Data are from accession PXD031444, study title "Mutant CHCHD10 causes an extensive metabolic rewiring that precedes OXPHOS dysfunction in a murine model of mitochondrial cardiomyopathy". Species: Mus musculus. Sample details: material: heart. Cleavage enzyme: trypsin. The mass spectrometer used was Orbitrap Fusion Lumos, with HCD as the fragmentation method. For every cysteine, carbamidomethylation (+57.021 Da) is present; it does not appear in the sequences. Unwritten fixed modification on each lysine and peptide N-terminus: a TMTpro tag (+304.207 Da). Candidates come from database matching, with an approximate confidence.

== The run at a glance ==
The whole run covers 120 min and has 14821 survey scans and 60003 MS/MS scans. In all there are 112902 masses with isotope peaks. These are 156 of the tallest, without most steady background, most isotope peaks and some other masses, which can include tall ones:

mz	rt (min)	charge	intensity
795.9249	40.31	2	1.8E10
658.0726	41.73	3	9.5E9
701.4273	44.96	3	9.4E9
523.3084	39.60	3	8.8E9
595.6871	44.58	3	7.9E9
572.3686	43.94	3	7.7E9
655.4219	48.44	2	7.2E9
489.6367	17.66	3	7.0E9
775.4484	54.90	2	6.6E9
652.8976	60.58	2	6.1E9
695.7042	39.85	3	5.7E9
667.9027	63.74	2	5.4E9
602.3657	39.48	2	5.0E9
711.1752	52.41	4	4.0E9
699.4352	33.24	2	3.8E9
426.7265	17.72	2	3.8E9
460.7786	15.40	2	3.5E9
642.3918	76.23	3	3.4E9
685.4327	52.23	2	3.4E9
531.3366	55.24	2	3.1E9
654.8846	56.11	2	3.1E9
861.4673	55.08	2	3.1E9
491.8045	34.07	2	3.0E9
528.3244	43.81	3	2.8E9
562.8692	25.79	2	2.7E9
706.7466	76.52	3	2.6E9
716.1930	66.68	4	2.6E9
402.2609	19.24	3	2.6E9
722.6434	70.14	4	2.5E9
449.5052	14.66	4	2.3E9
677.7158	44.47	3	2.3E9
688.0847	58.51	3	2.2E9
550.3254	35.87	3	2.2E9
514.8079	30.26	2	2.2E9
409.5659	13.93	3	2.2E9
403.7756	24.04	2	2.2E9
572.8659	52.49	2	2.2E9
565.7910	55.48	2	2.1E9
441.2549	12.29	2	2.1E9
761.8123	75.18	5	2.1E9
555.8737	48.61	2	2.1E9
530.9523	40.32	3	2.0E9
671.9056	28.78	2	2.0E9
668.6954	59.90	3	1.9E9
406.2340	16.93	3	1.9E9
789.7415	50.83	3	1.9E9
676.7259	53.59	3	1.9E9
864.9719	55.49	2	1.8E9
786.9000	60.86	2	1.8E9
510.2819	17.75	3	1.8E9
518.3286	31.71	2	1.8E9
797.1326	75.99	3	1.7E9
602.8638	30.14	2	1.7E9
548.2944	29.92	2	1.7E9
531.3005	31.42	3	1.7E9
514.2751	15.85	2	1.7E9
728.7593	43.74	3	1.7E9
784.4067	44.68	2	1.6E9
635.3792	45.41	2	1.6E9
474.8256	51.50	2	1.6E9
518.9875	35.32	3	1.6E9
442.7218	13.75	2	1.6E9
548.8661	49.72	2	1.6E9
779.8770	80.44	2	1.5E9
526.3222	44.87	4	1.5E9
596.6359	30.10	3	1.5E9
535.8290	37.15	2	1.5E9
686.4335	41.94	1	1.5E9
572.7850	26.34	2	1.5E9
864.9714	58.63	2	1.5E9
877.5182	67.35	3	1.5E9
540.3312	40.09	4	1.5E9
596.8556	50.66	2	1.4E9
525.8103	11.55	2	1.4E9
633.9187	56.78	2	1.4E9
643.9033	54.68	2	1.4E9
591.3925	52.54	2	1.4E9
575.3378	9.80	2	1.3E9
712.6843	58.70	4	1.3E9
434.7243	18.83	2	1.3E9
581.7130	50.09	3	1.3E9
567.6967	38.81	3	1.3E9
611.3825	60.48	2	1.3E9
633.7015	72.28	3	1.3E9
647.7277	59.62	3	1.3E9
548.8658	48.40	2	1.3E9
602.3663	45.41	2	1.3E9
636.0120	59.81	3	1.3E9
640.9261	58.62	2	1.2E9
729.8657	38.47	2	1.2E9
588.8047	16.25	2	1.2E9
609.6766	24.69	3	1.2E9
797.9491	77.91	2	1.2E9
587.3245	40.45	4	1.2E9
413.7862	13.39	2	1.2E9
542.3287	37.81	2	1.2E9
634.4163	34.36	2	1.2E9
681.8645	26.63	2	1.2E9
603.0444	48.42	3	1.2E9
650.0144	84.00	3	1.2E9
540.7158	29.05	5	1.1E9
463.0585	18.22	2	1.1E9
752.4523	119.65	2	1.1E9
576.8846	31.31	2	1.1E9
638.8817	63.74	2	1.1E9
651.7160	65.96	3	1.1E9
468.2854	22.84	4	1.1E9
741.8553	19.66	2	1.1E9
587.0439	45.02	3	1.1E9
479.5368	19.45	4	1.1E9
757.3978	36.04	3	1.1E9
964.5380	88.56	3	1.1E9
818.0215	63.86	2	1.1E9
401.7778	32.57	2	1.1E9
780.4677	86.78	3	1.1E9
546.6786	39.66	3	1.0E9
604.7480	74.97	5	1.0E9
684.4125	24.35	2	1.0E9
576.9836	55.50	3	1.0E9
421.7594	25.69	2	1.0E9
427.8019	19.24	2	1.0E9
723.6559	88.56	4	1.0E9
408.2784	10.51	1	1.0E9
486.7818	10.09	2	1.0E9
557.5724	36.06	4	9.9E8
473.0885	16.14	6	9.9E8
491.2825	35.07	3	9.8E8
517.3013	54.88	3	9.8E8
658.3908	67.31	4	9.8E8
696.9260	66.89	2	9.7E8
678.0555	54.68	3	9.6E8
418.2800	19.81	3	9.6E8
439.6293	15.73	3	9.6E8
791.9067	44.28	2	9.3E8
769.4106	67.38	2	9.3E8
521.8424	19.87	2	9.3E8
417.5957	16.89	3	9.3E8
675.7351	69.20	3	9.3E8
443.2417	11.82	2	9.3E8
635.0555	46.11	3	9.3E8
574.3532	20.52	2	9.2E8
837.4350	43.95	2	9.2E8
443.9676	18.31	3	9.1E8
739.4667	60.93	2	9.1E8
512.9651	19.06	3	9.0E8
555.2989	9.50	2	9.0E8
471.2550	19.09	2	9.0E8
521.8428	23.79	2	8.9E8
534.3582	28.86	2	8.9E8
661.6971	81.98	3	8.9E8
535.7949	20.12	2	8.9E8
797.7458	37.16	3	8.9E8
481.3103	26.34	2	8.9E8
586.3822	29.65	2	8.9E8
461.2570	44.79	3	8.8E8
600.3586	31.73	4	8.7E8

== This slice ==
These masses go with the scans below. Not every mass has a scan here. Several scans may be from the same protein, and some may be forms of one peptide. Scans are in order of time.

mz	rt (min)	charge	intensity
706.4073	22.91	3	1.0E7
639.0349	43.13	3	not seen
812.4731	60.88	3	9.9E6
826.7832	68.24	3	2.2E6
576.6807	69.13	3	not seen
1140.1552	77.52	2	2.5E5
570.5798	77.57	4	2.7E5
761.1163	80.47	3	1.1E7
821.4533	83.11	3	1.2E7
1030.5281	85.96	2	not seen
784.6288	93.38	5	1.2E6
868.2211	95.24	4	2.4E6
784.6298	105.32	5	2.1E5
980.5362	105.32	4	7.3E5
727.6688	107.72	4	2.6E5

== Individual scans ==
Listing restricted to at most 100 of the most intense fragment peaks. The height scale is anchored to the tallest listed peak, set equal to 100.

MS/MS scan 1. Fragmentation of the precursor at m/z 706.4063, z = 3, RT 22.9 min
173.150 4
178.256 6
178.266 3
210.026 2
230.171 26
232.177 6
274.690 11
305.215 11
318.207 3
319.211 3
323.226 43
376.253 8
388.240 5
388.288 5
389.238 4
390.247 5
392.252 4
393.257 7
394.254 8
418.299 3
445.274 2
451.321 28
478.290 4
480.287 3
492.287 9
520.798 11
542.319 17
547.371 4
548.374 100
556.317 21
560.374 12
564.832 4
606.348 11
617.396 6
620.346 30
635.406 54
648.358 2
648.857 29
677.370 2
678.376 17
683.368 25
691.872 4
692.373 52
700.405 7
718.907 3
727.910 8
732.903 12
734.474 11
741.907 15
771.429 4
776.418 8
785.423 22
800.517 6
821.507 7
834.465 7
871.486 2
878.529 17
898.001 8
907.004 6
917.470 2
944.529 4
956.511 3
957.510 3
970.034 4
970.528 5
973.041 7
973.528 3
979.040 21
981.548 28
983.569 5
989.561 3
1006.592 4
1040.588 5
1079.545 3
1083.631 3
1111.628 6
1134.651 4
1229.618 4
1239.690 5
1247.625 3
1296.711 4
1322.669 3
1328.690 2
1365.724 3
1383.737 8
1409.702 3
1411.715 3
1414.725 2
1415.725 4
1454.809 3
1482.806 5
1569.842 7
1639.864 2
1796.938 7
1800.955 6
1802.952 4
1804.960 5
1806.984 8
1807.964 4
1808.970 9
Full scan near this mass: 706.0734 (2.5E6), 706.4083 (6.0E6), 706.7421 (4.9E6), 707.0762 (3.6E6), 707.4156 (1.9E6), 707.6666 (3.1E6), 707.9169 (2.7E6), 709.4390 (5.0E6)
Assignments:
mz,ion
451.321,y1
635.406,y3
318.207,y3^2
418.299,b1
1134.651,b7
1482.806,b10
741.907,b10^2
617.396,y3-H2O
732.903,b10-H2O^2
1454.809,a10
700.405,parent-H2O^3
305.215,tag ion
Possible identities:
- LRGFIDQNFSPSK: 35%
- LRGFIDQNFSSPK: 10%
- something unlisted: 55%
The order of two neighbouring residues is in doubt.
Source protein: Transcription factor Dp-2 (Tfdp2, Q64163), if the peptide is right

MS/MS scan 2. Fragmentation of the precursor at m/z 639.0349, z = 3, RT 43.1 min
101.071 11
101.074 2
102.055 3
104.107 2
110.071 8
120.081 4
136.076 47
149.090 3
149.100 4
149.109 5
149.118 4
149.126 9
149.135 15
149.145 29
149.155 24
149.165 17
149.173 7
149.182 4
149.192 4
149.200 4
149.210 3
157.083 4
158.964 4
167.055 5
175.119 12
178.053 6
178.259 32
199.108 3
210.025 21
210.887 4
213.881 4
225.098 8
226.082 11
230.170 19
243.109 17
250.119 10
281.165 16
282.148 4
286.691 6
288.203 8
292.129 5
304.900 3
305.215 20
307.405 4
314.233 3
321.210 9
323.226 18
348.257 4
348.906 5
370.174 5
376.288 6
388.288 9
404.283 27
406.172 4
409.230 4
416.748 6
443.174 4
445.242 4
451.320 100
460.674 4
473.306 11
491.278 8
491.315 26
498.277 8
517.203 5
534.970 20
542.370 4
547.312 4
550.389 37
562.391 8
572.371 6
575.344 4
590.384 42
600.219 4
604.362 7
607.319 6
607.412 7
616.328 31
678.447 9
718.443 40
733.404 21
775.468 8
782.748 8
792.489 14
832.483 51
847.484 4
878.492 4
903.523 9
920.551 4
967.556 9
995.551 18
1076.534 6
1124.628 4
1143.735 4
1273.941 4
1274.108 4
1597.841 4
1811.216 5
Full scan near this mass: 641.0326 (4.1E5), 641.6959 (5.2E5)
Assignments:
mz,ion
451.320,y1
550.389,y2
678.447,y3
792.489,y4
920.551,y5
404.283,b1
491.315,b2
590.384,b3
718.443,b4
832.483,b5
995.551,b6
775.468,y4-NH3
903.523,y5-NH3
473.306,b2-H2O
572.371,b3-H2O
376.288,a1
562.391,a3
967.556,a6
243.109,internal-QN
292.129,internal-YQ
406.172,internal-QNY
101.071,immonium Q
136.076,immonium Y
305.215,tag ion
Possible identities:
- VSVQNYQNQVK: 99%
Source protein: N-fatty-acyl-amino acid synthase/hydrolase PM20D1 (Pm20d1, Q8C165)

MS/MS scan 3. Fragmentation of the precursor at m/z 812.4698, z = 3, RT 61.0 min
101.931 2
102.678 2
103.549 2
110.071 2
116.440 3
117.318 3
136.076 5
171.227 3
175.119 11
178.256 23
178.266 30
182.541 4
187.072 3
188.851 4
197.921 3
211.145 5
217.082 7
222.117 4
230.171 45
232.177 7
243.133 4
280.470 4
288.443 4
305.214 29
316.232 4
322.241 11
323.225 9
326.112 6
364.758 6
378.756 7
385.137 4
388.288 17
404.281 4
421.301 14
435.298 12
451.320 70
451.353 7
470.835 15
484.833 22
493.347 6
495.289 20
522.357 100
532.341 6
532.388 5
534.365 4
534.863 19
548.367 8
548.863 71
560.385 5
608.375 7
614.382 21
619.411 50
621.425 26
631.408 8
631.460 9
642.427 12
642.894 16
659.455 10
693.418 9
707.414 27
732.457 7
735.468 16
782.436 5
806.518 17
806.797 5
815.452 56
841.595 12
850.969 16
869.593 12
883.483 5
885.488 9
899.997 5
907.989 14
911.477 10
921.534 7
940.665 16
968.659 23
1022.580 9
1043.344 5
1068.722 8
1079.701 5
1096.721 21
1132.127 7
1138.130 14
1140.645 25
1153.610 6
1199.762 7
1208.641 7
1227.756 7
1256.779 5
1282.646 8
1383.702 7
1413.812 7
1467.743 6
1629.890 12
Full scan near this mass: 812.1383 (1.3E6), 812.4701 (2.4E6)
Assignments:
mz,ion
451.320,y1
522.357,y2
621.425,y3
735.468,y4
921.534,y6
1022.580,y7
1208.641,y9
1467.743,y11
560.385,b2
659.455,b3
378.756,b4^2
869.593,b5
435.298,b5^2
968.659,b6
484.833,b6^2
1096.721,b7
548.863,b7^2
1227.756,b8
614.382,b8^2
642.894,b9^2
1413.812,b10
707.414,b10^2
1629.890,b12
815.452,b12^2
850.969,b13^2
907.989,b14^2
642.427,b3-NH3
532.388,a2
631.460,a3
841.595,a5
940.665,a6
1068.722,a7
1199.762,a8
806.797,parent-NH3^3
187.072,internal-GE
211.145,internal-PL
217.082,internal-TD
305.214,tag ion
Possible identities:
- RVVPLVQMGETDANVAK: 99%
Source protein: Corrinoid adenosyltransferase MMAB (Mmab, Q9D273)

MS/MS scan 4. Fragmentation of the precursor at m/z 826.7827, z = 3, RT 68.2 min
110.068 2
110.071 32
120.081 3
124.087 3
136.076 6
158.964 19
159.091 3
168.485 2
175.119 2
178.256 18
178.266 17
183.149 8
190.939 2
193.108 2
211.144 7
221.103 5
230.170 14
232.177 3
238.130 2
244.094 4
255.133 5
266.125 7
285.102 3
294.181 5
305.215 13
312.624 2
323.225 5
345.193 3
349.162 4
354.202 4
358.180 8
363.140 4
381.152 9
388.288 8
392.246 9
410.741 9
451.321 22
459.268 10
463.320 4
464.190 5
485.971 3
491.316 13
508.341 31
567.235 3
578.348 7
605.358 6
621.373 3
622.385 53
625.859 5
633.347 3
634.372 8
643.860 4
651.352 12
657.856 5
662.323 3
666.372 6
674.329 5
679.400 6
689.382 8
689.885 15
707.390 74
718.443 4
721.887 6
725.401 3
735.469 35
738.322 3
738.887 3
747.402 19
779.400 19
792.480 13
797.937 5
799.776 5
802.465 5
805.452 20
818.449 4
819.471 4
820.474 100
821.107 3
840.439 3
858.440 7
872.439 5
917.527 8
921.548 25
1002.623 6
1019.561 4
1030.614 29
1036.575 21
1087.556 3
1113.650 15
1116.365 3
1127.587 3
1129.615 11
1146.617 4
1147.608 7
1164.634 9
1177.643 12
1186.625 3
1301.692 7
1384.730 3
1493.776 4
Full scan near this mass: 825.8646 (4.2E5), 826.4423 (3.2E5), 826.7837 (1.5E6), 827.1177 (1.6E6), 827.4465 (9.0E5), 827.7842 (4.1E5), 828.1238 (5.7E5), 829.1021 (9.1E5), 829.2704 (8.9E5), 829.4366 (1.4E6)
Assignments:
mz,ion
451.321,y1
508.341,y2
622.385,y3
735.469,y4
921.548,y5
1036.575,y6
1164.634,y7
1301.692,y8
651.352,y8^2
392.246,b1
491.316,b2
578.348,b3
707.390,b4
820.474,b5
917.527,b6
1030.614,b7
1177.643,b8
657.856,b9^2
721.887,b10^2
779.400,b11^2
872.439,b12^2
605.358,y3-NH3
718.443,y4-NH3
1146.617,y7-H2O
1147.608,y7-NH3
1384.730,y9-CH4SO
689.382,b4-H2O
802.465,b5-H2O
1113.650,b8-CH4SO
463.320,a2
792.480,a5
1002.623,a7
805.452,parent-CH4SO^3
821.107,parent-NH3^3
183.149,internal-LP-CO
211.144,internal-LP
238.130,internal-HQ-CO
244.094,internal-QD
266.125,internal-HQ
285.102,internal-M(ox)H
358.180,internal-PIM(ox)
381.152,internal-HQD
567.235,internal-HQDW
738.322,internal-PIM(ox)HQD
110.071,immonium H
159.091,immonium W
305.215,tag ion
Possible identities:
- SVSELPIM(ox)HQDWLNGK: 99%
Source protein: Ig gamma-1 chain C region, membrane-bound form (Ighg1, P01869)

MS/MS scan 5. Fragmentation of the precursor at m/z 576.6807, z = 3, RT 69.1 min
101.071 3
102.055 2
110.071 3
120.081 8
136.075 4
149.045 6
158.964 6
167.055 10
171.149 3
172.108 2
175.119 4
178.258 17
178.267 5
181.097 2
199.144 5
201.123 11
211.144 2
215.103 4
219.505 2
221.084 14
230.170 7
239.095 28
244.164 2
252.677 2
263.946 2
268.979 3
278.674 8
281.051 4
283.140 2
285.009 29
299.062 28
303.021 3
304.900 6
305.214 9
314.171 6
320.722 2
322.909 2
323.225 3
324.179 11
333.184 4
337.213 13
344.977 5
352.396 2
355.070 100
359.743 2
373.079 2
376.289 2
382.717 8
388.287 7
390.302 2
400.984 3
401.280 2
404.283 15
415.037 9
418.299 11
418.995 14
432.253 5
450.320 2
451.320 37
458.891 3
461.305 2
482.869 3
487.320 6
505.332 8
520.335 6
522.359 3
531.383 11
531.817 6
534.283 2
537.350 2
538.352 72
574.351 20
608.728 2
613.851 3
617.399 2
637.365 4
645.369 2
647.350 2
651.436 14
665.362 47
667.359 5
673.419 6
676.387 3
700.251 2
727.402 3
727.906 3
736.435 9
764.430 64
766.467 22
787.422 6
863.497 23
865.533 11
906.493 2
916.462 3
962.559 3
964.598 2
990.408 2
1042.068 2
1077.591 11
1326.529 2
Assignments:
mz,ion
451.320,y1
538.352,y2
651.436,y3
766.467,y4
865.533,y5
964.598,y6
404.283,b1
505.332,b2
665.362,b3
764.430,b4
863.497,b5
962.559,b6
1077.591,b7
487.320,b2-H2O
647.350,b3-H2O
376.289,a1
637.365,a3
736.435,a4
314.171,internal-VVD
305.214,tag ion
Possible identities:
- VTCVVVDISK: 99%
Source protein: Ig gamma-1 chain C region, membrane-bound form (Ighg1, P01869)

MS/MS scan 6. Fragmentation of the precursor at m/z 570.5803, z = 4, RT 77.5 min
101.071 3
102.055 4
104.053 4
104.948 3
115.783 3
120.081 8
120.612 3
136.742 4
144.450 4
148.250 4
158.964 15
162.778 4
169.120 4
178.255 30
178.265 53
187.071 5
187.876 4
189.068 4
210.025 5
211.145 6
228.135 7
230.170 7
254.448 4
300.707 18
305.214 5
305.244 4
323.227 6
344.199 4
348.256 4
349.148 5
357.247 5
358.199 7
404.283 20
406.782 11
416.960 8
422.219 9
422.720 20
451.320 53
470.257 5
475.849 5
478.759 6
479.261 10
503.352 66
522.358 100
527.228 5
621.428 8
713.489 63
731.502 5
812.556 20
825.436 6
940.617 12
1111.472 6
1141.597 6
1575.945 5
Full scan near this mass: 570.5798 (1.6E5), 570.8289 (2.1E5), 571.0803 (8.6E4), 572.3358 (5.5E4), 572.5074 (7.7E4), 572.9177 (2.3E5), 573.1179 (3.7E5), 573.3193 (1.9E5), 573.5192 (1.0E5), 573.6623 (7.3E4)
Relative to scan 3, the neutral mass is about 156.10 Da lighter. Shared peaks include scan 3's y1, y2 and y3. Moved by the same mass: that scan's b2 to 404.283 (b1 here), b3 to 503.352 (b2 here), b5 to 713.489 (b4 here), b6 to 812.556 (b5 here), b7 to 940.617 (b6 here).
Assignments:
mz,ion
451.320,y1
522.358,y2
621.428,y3
404.283,b1
503.352,b2
713.489,b4
812.556,b5
940.617,b6
187.071,internal-GE
189.068,internal-MG
211.145,internal-PL
228.135,internal-VQ
101.071,immonium Q
102.055,immonium E
104.053,immonium M
305.214,tag ion
Possible identities:
- VVPLVQMGETDANVAK: 99%
Source protein: Corrinoid adenosyltransferase MMAB (Mmab, Q9D273)

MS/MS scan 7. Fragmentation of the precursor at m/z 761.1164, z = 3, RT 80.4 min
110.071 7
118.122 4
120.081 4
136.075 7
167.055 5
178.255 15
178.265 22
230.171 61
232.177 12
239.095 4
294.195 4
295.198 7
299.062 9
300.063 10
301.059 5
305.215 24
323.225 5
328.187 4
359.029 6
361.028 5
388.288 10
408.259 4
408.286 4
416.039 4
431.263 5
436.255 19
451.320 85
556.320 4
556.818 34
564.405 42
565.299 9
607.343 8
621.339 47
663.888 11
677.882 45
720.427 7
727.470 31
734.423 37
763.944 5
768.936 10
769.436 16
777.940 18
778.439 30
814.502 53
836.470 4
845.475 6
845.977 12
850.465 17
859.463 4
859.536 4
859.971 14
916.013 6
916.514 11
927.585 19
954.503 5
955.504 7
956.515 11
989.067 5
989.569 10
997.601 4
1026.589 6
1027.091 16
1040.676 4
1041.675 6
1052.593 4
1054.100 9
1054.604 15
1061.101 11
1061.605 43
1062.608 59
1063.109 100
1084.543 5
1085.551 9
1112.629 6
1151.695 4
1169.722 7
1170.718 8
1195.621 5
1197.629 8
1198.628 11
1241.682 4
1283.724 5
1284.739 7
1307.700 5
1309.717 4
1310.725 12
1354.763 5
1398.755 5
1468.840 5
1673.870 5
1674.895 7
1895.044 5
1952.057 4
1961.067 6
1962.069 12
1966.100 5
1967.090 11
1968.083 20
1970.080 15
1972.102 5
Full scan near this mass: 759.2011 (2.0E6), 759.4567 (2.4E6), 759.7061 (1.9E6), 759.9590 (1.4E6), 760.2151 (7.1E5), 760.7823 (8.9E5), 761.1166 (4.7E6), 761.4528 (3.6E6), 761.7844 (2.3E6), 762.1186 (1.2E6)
Assignments:
mz,ion
451.320,y1
564.405,y2
727.470,y3
814.502,y4
927.585,y5
1040.676,y6
1169.722,y7
1284.739,y8
436.255,b1
565.299,b2
997.601,b3
1112.629,b4
556.818,b4^2
1241.682,b5
621.339,b5^2
1354.763,b6
677.882,b6^2
734.423,b7^2
777.940,b8^2
916.013,b10^2
1151.695,y7-H2O
768.936,b8-H2O^2
850.465,b9-H2O^2
408.259,a1
136.075,immonium Y
305.215,tag ion
769.436,b8-H2O^2+i
778.439,b8^2+i
916.514,b10^2+i
1170.718,y7+i
Possible identities:
- MEKDELLSYIK: 99%
Source protein: CCA tRNA nucleotidyltransferase 1, mitochondrial (Trnt1, Q8K1J6)

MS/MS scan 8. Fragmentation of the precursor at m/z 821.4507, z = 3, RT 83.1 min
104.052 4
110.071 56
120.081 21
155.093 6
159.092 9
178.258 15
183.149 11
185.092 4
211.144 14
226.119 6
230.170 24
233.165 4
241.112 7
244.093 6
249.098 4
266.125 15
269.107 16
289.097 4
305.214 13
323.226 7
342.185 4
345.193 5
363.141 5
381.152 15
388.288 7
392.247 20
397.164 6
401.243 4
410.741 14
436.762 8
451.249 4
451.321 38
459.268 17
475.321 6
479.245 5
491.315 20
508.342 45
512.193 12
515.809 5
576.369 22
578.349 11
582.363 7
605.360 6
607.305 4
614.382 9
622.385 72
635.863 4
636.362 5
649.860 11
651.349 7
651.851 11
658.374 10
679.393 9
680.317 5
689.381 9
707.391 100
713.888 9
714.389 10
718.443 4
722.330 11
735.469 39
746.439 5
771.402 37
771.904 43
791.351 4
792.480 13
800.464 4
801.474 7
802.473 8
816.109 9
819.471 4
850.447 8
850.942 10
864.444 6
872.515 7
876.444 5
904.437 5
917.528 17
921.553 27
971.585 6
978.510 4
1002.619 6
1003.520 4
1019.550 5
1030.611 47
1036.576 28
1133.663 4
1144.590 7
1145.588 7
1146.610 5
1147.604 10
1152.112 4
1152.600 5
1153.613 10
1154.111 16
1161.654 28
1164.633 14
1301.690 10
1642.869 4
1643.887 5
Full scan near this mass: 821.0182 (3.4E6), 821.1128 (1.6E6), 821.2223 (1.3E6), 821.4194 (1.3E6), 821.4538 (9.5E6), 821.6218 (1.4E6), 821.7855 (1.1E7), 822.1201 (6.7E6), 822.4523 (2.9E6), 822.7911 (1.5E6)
Compared with scan 4, the neutral mass is about 16.00 Da lighter. Shared peaks include scan 4's y2, y3, y4, y5, y6, y7, y8 and y8^2. Shifted by that mass, divided by the ion's charge: that scan's b8 to 1161.654, b9^2 to 649.860, b10^2 to 713.888, b11^2 to 771.402, b12^2 to 864.444.
Assignments:
mz,ion
451.321,y1
508.342,y2
622.385,y3
735.469,y4
921.553,y5
1036.576,y6
1164.633,y7
1301.690,y8
651.349,y8^2
1642.869,y11
392.247,b1
491.315,b2
578.349,b3
707.391,b4
917.528,b6
1030.611,b7
1161.654,b8
649.860,b9^2
713.888,b10^2
771.402,b11^2
864.444,b12^2
605.360,y3-NH3
718.443,y4-NH3
1019.550,y6-NH3
1147.604,y7-NH3
689.381,b4-H2O
679.393,a4
1002.619,a7
1133.663,a8
183.149,internal-LP-CO
211.144,internal-LP
241.112,internal-MH-CO
244.093,internal-QD
266.125,internal-HQ
269.107,internal-MH
342.185,internal-PIM
381.152,internal-HQD
397.164,internal-MHQ
479.245,internal-PIMH
512.193,internal-MHQD
607.305,internal-PIMHQ
722.330,internal-PIMHQD
104.052,immonium M
110.071,immonium H
159.092,immonium W
305.214,tag ion
714.389,b10^2+i
771.904,b11^2+i
Possible identities:
- SVSELPIMHQDWLNGK: 99%
Source protein: Ig gamma-1 chain C region, membrane-bound form (Ighg1, P01869)

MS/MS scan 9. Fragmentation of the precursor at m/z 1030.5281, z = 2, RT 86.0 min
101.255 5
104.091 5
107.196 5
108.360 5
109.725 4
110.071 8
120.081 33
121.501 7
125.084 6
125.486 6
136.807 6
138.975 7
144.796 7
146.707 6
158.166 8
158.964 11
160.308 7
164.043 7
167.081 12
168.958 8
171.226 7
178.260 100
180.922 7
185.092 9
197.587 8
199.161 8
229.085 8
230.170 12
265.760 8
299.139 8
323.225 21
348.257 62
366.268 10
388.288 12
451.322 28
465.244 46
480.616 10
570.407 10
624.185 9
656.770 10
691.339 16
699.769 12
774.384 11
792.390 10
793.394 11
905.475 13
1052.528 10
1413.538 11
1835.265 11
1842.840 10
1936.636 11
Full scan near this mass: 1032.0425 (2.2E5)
Assignments: no assignments
Possible identities: not identified

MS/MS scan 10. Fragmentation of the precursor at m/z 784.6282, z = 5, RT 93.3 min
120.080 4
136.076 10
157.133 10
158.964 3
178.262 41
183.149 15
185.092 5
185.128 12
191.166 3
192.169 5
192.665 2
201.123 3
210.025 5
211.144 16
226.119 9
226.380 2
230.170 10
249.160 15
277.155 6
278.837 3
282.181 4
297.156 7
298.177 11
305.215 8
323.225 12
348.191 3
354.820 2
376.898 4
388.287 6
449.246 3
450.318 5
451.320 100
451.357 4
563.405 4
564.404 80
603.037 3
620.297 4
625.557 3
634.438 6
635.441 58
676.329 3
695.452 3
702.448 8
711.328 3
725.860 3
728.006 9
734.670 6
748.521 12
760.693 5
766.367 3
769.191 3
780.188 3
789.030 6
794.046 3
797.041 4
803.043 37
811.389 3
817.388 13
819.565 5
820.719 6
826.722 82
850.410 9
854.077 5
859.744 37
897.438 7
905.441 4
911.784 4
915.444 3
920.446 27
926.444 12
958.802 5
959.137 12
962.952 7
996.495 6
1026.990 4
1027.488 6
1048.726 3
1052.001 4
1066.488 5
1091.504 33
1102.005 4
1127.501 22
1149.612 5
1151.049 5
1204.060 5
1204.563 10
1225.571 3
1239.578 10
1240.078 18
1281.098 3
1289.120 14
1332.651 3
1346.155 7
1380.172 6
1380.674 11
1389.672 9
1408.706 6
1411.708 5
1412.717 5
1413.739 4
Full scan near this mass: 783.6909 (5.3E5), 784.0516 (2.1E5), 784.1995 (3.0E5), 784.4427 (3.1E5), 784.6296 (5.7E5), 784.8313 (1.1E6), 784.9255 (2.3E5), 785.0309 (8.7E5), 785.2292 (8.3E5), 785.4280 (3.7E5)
Assignments:
mz,ion
451.320,y1
564.404,y2
635.441,y3
748.521,y4
819.565,y5
905.441,b13^2
962.952,b14^2
1026.990,b15^2
1091.504,b16^2
728.006,b16^3
1204.060,b18^2
803.043,b18^3
1239.578,b19^2
826.722,b19^3
1289.120,b20^2
859.744,b20^3
897.438,b21^3
926.444,b22^3
958.802,b23^3
996.495,b24^3
1380.172,b22-H2O^2
157.133,internal-IA-CO
183.149,internal-PL-CO
185.092,internal-PS
185.128,internal-IA
201.123,internal-LS
211.144,internal-PL
226.119,internal-PQ
297.156,internal-PQA
298.177,internal-LSP
136.076,immonium Y
305.215,tag ion
959.137,b23^3+i
1027.488,b15^2+i
1204.563,b18^2+i
1240.078,b19^2+i
1380.674,b22-H2O^2+i
Possible identities:
- LYAESYERDPSGHDQEPQAVLSPLIAIALK: 99%
Source protein: Phosphoglucomutase-like protein 5 (Pgm5, Q8BZF8)

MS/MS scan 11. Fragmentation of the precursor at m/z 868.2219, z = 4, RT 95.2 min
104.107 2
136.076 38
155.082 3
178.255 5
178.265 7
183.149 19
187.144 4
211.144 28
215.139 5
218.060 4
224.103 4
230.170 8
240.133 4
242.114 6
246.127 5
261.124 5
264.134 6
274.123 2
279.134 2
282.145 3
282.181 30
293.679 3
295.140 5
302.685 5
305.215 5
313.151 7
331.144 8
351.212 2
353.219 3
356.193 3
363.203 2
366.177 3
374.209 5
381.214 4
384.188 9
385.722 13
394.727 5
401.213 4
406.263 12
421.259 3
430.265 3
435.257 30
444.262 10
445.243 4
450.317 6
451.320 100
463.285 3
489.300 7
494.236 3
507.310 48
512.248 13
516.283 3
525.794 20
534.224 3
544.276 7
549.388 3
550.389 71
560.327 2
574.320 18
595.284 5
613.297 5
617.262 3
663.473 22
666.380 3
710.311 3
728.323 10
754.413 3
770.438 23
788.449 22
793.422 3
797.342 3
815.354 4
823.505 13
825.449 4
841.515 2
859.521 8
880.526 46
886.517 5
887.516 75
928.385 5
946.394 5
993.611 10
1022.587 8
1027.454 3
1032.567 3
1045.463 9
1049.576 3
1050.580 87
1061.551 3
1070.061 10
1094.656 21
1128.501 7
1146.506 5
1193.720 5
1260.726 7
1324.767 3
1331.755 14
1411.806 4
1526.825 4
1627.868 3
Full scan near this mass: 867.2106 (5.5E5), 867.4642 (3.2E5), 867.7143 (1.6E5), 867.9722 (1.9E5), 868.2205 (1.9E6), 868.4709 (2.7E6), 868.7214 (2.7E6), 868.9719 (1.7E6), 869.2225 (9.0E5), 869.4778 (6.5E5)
Assignments:
mz,ion
451.320,y1
550.389,y2
663.473,y3
823.505,y4
880.526,y5
993.611,y6
1094.656,y7
1193.720,y8
1324.767,y9
1411.806,y10
1526.825,y11
1627.868,y12
1070.061,y18^2
406.263,b1
507.310,b2
788.449,b5
887.516,b6
1050.580,b7
1260.726,b9
1331.755,b10
1061.551,y18-NH3^2
489.300,b2-H2O
770.438,b5-H2O
1032.567,b7-H2O
859.521,a6
1022.587,a7
155.082,internal-PG
183.149,internal-PL-CO
187.144,internal-TL-CO
211.144,internal-PL
215.139,internal-TL
218.060,internal-GC
224.103,internal-PGS-H2O
242.114,internal-PGS
246.127,internal-CL-CO
261.124,internal-YP
264.134,internal-PPS-H2O
274.123,internal-CL
282.145,internal-PPS
282.181,internal-PLA
313.151,internal-APGS
331.144,internal-LGC
374.209,internal-YPL
381.214,internal-PPSV
384.188,internal-PGSAA
445.243,internal-YPLA
512.248,internal-PGSAAQ
544.276,internal-PPSVY
136.076,immonium Y
305.215,tag ion
Possible identities:
- TTPPSVYPLAPGSAAQTN(deam)SMVTLGCLVK: 95%
Source protein: Ig gamma-1 chain C region, membrane-bound form (Ighg1, P01869)

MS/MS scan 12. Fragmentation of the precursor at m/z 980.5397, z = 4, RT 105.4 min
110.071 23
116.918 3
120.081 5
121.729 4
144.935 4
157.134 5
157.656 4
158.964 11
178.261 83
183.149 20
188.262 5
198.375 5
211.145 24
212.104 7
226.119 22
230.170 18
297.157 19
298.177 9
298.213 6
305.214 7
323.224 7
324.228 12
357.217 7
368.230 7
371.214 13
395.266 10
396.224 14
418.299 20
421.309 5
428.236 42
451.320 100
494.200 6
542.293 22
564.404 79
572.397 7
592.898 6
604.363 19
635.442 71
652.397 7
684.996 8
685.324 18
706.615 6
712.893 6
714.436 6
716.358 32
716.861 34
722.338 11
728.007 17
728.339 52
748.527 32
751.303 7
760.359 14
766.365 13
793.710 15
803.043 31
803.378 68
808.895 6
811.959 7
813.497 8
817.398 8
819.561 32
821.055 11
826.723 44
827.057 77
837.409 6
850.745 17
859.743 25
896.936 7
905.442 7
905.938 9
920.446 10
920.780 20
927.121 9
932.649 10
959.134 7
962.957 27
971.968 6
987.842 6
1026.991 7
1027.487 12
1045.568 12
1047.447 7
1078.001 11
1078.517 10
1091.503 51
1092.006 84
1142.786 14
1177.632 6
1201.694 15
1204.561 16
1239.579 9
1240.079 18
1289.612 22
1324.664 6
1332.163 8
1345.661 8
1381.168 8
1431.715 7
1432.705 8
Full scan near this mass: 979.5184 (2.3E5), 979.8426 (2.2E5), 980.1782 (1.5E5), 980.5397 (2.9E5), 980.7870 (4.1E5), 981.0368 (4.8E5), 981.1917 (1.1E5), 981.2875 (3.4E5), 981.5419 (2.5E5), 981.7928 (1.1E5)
Same neutral mass as scan 10, in a different charge state, but 12 min later. The peaks in common include scan 10's b19^2, b19^3, b20^3, y1, y2, y3, y4 and y5.
Assignments:
mz,ion
451.320,y1
564.404,y2
635.442,y3
748.527,y4
819.561,y5
932.649,y6
1142.786,y8
418.299,b1
652.397,b3
1431.715,b9
716.358,b9^2
905.442,b13^2
962.957,b14^2
1026.991,b15^2
684.996,b15^3
1091.503,b16^2
728.007,b16^3
760.359,b17^3
803.043,b18^3
1239.579,b19^2
826.723,b19^3
859.743,b20^3
1345.661,b21^2
896.936,b13-NH3^2
297.157,internal-PQA
298.177,internal-LSP
298.213,internal-LIA
324.228,internal-PLI
395.266,internal-PLIA
396.224,internal-PQAV
494.200,internal-PSGHD
110.071,immonium H
305.214,tag ion
685.324,b15^3+i
716.861,b9^2+i
803.378,b18^3+i
827.057,b19^3+i
905.938,b13^2+i
1027.487,b15^2+i
1092.006,b16^2+i
1240.079,b19^2+i
Possible identities:
- LYAESYERDPSGHDQEPQAVLSPLIAIALK: 99%
Source protein: Phosphoglucomutase-like protein 5 (Pgm5, Q8BZF8)

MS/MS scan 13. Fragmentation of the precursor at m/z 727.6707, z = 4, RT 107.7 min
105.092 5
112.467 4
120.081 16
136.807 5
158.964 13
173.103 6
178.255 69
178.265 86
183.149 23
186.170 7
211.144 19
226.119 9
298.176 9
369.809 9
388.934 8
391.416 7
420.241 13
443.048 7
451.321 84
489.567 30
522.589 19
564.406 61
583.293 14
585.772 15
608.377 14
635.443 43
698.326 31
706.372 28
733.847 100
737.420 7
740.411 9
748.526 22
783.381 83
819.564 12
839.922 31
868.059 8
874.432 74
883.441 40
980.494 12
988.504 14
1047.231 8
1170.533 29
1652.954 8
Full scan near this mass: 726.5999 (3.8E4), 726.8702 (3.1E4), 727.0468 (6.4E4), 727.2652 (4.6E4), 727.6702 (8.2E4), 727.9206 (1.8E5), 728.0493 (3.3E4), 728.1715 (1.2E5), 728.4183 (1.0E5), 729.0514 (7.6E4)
Relative to scan 10, the neutral mass is about 1011.45 Da lighter. Recurring here: scan 10's y1, y2, y3, y4 and y5. Moved by the same mass, divided by the ion's charge: scan 10's b16^2 to 585.772 (b8^2 here), b18^2 to 698.326 (b10^2 here), b19^2 to 733.847 (b11^2 here), b20^2 to 783.381 (b12^2 here).
Assignments:
mz,ion
451.321,y1
564.406,y2
635.443,y3
748.526,y4
819.564,y5
420.241,b1
1170.533,b8
585.772,b8^2
698.326,b10^2
733.847,b11^2
783.381,b12^2
839.922,b13^2
883.441,b14^2
988.504,b16^2
874.432,b14-H2O^2
183.149,internal-PL-CO
211.144,internal-PL
226.119,internal-PQ
298.176,internal-LSP
Possible identities:
- DPSGHDQEPQAVLSPLIAIALK: 99%
Source protein: Phosphoglucomutase-like protein 5 (Pgm5, Q8BZF8)

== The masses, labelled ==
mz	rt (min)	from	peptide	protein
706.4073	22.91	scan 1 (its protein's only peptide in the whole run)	LRGFIDQNFSPSK (only a guess)	Tfdp2, if the peptide is right (rests on one peptide)
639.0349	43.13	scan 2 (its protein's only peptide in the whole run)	VSVQNYQNQVK	Pm20d1 (rests on one peptide)
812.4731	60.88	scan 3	RVVPLVQMGETDANVAK	Mmab
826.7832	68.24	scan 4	SVSELPIM(ox)HQDWLNGK	Ighg1
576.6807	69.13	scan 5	VTCVVVDISK	Ighg1
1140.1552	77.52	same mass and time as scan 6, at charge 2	VVPLVQMGETDANVAK	Mmab
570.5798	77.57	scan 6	VVPLVQMGETDANVAK	Mmab
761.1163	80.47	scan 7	MEKDELLSYIK	Trnt1
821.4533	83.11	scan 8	SVSELPIMHQDWLNGK	Ighg1
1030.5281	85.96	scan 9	unlabelled	-
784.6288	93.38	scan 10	LYAESYERDPSGHDQEPQAVLSPLIAIALK	Pgm5
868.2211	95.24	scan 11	TTPPSVYPLAPGSAAQTN(deam)SMVTLGCLVK	Ighg1
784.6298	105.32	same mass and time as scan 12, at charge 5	LYAESYERDPSGHDQEPQAVLSPLIAIALK	Pgm5
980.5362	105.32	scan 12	LYAESYERDPSGHDQEPQAVLSPLIAIALK	Pgm5
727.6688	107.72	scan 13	DPSGHDQEPQAVLSPLIAIALK	Pgm5

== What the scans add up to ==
- Scans 3 and 6: 2 peptides of Corrinoid adenosyltransferase MMAB (Mmab, Q9D273). These scans cover residues 189-205 of its 237 residues.
- Scans 4, 5, 8 and 11: 3 peptides of Ig gamma-1 chain C region, membrane-bound form (Ighg1, P01869). These scans cover residues 3-30, 136-145 and 179-194 of its 393 residues.
- Scans 10, 12 and 13: 2 peptides of Phosphoglucomutase-like protein 5 (Pgm5, Q8BZF8). These scans cover residues 521-550 of its 567 residues.